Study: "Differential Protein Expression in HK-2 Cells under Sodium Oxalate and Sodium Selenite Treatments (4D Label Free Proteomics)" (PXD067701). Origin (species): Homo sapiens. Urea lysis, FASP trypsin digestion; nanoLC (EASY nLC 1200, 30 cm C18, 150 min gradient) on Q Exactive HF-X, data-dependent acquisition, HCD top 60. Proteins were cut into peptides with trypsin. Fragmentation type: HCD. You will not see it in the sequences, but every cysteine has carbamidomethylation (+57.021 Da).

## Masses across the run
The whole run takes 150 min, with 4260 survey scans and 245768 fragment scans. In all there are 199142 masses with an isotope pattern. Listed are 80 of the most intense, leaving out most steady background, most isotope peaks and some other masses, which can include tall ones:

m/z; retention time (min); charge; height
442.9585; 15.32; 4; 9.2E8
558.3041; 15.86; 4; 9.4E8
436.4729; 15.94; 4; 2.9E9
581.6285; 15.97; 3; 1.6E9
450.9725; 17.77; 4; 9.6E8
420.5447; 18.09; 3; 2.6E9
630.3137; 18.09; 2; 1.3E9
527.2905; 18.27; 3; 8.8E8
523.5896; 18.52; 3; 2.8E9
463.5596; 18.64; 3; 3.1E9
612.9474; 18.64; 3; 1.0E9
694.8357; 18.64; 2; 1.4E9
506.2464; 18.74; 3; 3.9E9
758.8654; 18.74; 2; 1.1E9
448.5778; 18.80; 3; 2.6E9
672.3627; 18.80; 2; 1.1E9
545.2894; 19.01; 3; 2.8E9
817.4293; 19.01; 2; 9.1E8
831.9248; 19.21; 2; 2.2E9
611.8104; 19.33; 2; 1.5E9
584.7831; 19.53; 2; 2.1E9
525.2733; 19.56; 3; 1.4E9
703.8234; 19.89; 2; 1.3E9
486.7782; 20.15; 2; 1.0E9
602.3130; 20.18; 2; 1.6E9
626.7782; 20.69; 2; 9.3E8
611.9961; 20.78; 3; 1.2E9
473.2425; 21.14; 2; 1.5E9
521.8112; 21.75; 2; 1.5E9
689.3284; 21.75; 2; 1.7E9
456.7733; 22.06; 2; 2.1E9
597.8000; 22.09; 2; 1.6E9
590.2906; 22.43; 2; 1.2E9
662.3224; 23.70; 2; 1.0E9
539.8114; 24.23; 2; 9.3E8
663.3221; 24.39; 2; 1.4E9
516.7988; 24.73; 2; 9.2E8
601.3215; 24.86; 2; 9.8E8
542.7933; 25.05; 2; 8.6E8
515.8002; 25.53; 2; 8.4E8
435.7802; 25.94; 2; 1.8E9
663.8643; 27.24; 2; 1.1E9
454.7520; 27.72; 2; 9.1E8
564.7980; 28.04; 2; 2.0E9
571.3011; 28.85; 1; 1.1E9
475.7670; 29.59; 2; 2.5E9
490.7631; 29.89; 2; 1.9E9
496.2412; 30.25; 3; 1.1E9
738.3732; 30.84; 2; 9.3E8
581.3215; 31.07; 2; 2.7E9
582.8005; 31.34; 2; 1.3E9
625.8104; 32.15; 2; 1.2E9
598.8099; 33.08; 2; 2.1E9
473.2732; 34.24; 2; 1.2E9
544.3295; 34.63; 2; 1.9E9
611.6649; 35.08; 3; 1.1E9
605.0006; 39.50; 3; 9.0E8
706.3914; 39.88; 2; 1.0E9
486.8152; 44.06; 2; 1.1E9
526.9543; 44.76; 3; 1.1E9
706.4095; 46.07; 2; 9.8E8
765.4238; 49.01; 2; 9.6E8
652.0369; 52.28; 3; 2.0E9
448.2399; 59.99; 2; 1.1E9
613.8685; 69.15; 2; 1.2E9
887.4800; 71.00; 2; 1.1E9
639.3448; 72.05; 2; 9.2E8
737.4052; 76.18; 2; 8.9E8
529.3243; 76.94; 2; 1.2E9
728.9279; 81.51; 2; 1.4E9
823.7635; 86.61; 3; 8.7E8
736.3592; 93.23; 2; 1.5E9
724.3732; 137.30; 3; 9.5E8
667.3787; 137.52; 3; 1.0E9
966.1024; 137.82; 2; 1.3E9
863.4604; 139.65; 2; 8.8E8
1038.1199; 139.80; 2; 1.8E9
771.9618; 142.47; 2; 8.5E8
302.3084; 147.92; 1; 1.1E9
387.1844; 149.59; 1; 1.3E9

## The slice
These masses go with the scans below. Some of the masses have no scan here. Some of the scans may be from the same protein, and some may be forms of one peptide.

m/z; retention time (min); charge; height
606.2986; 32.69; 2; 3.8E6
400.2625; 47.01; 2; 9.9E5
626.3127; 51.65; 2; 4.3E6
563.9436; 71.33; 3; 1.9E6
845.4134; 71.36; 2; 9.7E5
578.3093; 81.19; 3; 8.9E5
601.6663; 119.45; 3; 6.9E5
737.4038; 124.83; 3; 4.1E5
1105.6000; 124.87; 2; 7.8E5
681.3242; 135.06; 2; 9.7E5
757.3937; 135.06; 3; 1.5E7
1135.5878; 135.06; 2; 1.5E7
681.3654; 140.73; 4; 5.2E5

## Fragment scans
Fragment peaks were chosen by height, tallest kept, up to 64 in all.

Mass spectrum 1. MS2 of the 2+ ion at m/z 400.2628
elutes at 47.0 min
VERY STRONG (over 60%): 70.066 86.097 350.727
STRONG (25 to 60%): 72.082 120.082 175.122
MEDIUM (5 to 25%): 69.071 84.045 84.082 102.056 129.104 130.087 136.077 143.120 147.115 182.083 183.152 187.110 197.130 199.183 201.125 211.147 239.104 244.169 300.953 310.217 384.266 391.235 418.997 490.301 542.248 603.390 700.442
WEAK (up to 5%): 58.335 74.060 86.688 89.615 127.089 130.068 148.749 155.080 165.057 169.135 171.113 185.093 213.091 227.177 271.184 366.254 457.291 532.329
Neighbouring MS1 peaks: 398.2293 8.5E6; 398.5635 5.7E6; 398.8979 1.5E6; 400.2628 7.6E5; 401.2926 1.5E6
Matches:
* VPLVFPK, probability 99%
Protein: Acyl-coenzyme A thioesterase 9, mitochondrial (ACOT9, Q9Y305)
Assigned peaks: Imm-P 70.066; Imm-V 72.082; Imm-K-NH3 84.082; Imm-L/I 86.097; Imm-F 120.082; y1-H2O 129.104; y1-NH3 130.087; y1 147.115; a2 169.135; internal PL-CO 183.152; b2 197.130; internal PL 211.147; y2 244.169; b3 310.217; y6²⁺ 350.727; y3 391.235; y4 490.301; y5 603.390; y6 700.442

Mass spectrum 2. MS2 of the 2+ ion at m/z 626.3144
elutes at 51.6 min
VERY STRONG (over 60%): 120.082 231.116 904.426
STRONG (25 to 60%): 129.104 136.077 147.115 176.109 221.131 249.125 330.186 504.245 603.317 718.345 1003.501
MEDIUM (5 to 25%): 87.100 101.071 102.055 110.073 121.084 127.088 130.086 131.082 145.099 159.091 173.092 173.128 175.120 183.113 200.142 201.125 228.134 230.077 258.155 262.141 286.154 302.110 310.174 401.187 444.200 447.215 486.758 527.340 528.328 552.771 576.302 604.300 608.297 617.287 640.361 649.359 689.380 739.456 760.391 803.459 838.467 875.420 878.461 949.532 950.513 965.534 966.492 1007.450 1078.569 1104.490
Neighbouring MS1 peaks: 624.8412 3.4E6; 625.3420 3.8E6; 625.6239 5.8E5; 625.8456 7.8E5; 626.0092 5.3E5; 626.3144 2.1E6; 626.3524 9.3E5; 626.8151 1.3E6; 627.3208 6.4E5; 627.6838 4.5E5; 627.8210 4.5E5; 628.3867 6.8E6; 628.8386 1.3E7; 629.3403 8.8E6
Matches:
* FTVWDVGGQDK, probability 99%
Protein: ADP-ribosylation factor 1 (ARF1, P84077) (or a close relative)
Assigned peaks: Imm-Q 101.071; Imm-F 120.082; Imm-F M+1 121.084; y1-H2O 129.104; y1-NH3 130.086; y1 147.115; Imm-W 159.091; internal TV-H2O 183.113; internal TV 201.125; a2 221.131; b2-H2O 231.116; b2 249.125; y2 262.141; b3-H2O 330.186; internal VWD 401.187; y8-NH3²⁺ 444.200; y4 447.215; y5 504.245; y10²⁺ 552.771; y6 603.317; y7 718.345; y8 904.426; y9 1003.501

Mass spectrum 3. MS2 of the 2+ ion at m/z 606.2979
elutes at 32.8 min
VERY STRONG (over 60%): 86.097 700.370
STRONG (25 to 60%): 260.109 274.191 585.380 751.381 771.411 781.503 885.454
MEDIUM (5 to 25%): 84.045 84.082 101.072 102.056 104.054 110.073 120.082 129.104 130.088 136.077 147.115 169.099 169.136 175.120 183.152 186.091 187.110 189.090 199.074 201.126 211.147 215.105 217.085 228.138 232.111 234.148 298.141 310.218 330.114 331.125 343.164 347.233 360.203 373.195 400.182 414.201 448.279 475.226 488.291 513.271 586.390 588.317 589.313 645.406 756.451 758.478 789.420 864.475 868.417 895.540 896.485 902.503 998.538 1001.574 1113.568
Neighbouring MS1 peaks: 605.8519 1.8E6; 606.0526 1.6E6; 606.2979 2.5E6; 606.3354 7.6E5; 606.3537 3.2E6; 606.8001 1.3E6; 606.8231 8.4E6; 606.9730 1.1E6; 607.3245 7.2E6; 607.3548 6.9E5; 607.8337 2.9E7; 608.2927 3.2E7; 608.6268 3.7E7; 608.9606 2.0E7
Matches:
* ESMLYLDGQR, probability 95%
Protein: Acyl-coenzyme A thioesterase 9, mitochondrial (ACOT9, Q9Y305)
Assigned peaks: Imm-E-H2O 84.045; Imm-L/I 86.097; Imm-Q 101.072; a1 102.056; Imm-M 104.054; Imm-Y 136.077; y1 175.120; a2 189.090; b2-H2O 199.074; b2 217.085; b3-H2O 330.114; y3 360.203; internal LDGQ 414.201; y4 475.226; y5 588.317; y6 751.381; y7 864.475

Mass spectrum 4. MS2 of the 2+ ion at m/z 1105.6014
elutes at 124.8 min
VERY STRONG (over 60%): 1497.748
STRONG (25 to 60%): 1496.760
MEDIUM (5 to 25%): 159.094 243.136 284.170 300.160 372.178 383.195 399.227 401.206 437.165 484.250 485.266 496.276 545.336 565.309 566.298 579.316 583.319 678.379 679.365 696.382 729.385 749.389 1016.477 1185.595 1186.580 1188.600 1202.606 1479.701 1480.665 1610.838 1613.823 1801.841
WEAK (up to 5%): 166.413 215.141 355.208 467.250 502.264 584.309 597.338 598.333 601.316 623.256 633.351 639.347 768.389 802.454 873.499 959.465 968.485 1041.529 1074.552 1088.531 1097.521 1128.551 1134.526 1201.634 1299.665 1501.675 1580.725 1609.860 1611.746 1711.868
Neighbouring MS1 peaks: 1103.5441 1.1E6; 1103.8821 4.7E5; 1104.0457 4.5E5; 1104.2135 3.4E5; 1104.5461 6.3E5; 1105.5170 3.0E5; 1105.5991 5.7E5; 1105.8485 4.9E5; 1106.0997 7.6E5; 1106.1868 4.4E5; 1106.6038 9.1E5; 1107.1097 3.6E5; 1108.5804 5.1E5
Matches:
* GEIVTTIPTIGFNVETVEYK, probability 85%
Protein: ADP-ribosylation factor 1 (ARF1, P84077) (or a close relative)
Assigned peaks: b3 300.160; b4 399.227; b6-H2O 583.319; b6 601.316; y5 639.347; b7-H2O 696.382; y6 768.389; y9 1128.551; y10 1185.595; y13 1496.760; y14 1609.860

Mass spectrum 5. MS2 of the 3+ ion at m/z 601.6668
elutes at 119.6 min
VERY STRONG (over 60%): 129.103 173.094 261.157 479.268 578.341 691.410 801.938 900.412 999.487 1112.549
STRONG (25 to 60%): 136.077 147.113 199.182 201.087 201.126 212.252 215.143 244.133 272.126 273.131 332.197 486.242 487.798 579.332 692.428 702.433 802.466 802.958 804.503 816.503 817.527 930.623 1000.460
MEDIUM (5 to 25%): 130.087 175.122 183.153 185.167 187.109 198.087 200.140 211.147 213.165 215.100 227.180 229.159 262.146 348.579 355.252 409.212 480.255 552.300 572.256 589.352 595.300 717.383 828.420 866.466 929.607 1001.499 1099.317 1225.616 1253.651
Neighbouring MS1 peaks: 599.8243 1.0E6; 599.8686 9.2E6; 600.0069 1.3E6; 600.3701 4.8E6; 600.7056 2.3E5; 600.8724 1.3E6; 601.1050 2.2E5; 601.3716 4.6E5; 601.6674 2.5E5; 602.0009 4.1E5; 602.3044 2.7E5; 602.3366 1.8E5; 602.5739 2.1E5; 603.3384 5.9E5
Matches:
* AEDELRDAVLLVFANK, probability 99%
Protein: ADP-ribosylation factor 1 (ARF1, P84077) (or a close relative)
Assigned peaks: y1-H2O 129.103; y1-NH3 130.087; y1 147.113; a2 173.094; b2 201.087; y2-NH3 244.133; y2 261.157; y3 332.197; y4 479.268; y9²⁺ 487.798; y5 578.341; y6 691.410; y14²⁺ 801.938; y7 804.503; y15²⁺ 866.466; b8 900.412; b9 999.487; b10 1112.549

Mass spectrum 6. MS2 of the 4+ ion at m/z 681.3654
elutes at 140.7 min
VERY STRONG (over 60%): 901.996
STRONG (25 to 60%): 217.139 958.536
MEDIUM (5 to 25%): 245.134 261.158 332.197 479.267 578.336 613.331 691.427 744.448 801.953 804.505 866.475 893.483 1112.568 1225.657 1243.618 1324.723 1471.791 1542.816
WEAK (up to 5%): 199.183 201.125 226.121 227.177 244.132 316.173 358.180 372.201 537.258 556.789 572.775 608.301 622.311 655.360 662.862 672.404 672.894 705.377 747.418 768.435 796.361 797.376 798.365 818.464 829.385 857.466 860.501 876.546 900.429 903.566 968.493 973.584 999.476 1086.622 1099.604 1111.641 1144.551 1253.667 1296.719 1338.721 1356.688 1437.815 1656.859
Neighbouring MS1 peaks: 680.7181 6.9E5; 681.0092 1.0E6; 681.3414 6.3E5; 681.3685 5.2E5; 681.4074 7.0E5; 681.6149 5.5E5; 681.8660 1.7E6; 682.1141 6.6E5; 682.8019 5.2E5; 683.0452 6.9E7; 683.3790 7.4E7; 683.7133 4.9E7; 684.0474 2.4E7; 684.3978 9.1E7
Matches:
* EELMRM[+15.9949]LAEDELRDAVLLVFANK picked at isotope +1, probability 50%
* EELM[+15.9949]RMLAEDELRDAVLLVFANK picked at isotope +1, probability 45%
Protein: ADP-ribosylation factor 1 (ARF1, P84077) (or a close relative)
Assigned peaks, assuming the first: internal LL-CO 199.183; internal LM-CO 217.139; internal LL 227.177; y2-NH3 244.132; internal LM 245.134; y2 261.158; y3 332.197; y4 479.267; y5 578.336; y6 691.427; y13²⁺ 744.448; y14²⁺ 801.953; y7 804.505; y15-H2O²⁺ 857.466; y15²⁺ 866.475; y16-NH3²⁺ 893.483; y16²⁺ 901.996; y8 903.566; y17²⁺ 958.536

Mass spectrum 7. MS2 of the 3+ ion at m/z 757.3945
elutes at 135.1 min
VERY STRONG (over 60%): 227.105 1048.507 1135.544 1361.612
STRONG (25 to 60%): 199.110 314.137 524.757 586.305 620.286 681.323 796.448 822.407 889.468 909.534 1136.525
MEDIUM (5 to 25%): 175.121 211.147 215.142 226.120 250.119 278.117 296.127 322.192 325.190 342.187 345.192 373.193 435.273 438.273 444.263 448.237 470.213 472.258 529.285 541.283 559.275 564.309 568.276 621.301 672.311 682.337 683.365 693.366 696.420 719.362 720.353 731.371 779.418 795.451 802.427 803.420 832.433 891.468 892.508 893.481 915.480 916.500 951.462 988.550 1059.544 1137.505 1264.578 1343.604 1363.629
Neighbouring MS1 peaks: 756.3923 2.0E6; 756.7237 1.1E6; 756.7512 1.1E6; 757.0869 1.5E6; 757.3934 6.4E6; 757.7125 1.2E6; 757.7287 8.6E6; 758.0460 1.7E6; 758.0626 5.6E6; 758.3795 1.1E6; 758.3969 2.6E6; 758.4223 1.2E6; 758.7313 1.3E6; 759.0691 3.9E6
Matches:
* GPAFVNPLIPESPEEEELFR, probability 99%
Protein: Acyl-coenzyme A thioesterase 9, mitochondrial (ACOT9, Q9Y305)
Assigned peaks: y1 175.121; internal PE-CO 199.110; internal PL 211.147; b3 226.120; internal PE 227.105; internal PES-H2O 296.127; internal PES 314.137; y2 322.192; internal NPL 325.190; b4 373.193; y3 435.273; internal NPLI 438.273; a5 444.263; b5 472.258; y8²⁺ 524.757; internal PAFVN 529.285; y9-H2O²⁺ 559.275; y4 564.309; y9²⁺ 568.276; b6 586.305; y11-H2O²⁺ 672.311; y11²⁺ 681.323; b7 683.365; y5 693.366; b8-NH3 779.418; b8 796.448; y6 822.407; b9-NH3 892.508; b9 909.534; y7 951.462; y8 1048.507; y9 1135.544; y10 1264.578; y11-H2O 1343.604; y11 1361.612
Apparently also in the isolation window: NYAEYQVCLAAVGLVGDLCR, charge 3, m/z 757.71; its peaks: b2 278.117; y3 448.237; y5 620.286; y6 719.362; y8 889.468

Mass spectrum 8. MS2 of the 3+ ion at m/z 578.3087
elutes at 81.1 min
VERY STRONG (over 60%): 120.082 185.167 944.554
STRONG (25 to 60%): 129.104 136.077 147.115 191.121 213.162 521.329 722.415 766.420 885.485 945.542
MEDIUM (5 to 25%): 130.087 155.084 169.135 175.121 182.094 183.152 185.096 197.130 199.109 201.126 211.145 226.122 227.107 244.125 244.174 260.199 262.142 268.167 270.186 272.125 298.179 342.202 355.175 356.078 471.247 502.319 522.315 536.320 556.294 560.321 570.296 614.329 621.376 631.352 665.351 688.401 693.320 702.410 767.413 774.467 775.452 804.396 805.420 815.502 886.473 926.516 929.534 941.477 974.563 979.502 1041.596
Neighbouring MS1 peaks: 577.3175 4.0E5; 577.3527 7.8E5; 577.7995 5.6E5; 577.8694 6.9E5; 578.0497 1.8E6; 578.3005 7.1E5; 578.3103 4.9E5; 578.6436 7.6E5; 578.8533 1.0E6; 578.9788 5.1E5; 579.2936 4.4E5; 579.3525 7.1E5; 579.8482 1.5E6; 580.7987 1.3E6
Matches:
* [+42.0106]-AALGPSSQNVTEYVVR, probability 90%
Protein: General transcription factor IIF subunit 1 (GTF2F1, P35269)
Assigned peaks: Imm-Y 136.077; y1 175.121; b2 185.096; a3 270.186; b3 298.179; y4 536.320; y5 665.351; y6 766.420; y8 979.502

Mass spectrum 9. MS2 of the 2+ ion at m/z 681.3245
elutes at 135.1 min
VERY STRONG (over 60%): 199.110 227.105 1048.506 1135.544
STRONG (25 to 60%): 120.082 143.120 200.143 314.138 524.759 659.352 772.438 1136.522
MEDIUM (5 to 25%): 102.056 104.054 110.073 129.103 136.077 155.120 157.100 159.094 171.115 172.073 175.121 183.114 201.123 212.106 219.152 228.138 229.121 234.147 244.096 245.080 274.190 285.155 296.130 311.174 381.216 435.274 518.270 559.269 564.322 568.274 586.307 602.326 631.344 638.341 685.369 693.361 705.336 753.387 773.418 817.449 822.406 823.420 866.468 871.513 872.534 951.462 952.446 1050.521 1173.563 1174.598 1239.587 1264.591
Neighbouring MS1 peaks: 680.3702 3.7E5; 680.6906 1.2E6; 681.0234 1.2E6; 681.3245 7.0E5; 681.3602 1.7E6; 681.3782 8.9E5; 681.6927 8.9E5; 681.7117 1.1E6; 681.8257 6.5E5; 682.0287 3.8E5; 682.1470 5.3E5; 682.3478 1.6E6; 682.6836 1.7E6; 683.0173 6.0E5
Against scan 7, this peptide measures about 908.53 Da lighter. The two peak together, so the shorter may have broken off the longer in the ion source. Recurring here: scan 7's y5, y6, y7, y8, y8²⁺, y9, y9²⁺ and y10.
Matches:
* PESPEEEELFR, probability 99%
Protein: Acyl-coenzyme A thioesterase 9, mitochondrial (ACOT9, Q9Y305)
Assigned peaks: Imm-E 102.056; Imm-F 120.082; y1 175.121; a2 199.110; b2 227.105; b3-H2O 296.130; b3 314.138; y3 435.274; y8²⁺ 524.759; y9-H2O²⁺ 559.269; y4 564.322; y9²⁺ 568.274; y5 693.361; y6 822.406; y7 951.462; y8 1048.506; y9 1135.544; y10 1264.591

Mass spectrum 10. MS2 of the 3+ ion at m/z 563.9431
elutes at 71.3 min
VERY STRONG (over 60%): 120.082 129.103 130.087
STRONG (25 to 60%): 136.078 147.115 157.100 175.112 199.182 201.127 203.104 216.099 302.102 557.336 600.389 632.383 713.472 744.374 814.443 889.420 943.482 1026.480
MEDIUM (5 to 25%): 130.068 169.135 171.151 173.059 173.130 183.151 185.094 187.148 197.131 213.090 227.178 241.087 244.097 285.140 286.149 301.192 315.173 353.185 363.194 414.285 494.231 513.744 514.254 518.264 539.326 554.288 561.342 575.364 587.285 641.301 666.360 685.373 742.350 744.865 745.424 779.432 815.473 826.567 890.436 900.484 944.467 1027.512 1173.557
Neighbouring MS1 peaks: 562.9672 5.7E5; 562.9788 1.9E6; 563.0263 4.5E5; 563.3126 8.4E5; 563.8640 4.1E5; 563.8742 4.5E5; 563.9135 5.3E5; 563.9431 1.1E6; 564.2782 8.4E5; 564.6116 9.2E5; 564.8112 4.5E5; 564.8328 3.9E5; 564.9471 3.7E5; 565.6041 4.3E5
Matches:
* TTTNVFHFTFMSEK, probability 99%
Protein: Acyl-coenzyme A thioesterase 9, mitochondrial (ACOT9, Q9Y305)
Assigned peaks: Imm-F 120.082; y1-H2O 129.103; y2-NH3²⁺ 130.068; y1-NH3 130.087; y1 147.115; a2 175.112; b2-H2O 185.094; b2 203.104; y3 363.194; y4 494.231; y8²⁺ 513.744; y9²⁺ 587.285; y5 641.301; y6 742.350; y7 889.420; y8 1026.480; y9 1173.557

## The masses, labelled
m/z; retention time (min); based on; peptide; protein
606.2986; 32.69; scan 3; ESMLYLDGQR; ACOT9
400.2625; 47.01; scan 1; VPLVFPK; ACOT9
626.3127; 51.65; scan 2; FTVWDVGGQDK; ARF1 (or a close relative)
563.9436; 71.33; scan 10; TTTNVFHFTFMSEK; ACOT9
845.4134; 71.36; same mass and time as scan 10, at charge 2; TTTNVFHFTFMSEK; ACOT9
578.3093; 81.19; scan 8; [+42.0106]-AALGPSSQNVTEYVVR; GTF2F1
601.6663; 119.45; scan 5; AEDELRDAVLLVFANK; ARF1 (or a close relative)
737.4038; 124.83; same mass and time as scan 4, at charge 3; GEIVTTIPTIGFNVETVEYK; ARF1 (or a close relative)
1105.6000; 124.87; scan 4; GEIVTTIPTIGFNVETVEYK; ARF1 (or a close relative)
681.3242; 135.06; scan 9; PESPEEEELFR; ACOT9
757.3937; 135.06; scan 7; GPAFVNPLIPESPEEEELFR; ACOT9
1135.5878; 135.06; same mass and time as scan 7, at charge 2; GPAFVNPLIPESPEEEELFR; ACOT9
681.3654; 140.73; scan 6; EELMRM[+15.9949]LAEDELRDAVLLVFANK picked at isotope +1 (site uncertain); ARF1 (or a close relative)

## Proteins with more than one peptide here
- Scans 1, 3, 7, 9 and 10: 5 peptides of Acyl-coenzyme A thioesterase 9, mitochondrial (ACOT9, Q9Y305). These scans cover residues 212-231, 386-399, 401-407 and 411-420 of its 439 residues.
- Scans 2, 4, 5 and 6: 4 peptides of ADP-ribosylation factor 1 (ARF1, P84077). These scans cover residues 40-59, 63-73 and 105-127 of its 181 residues. Each could also come from a close relative.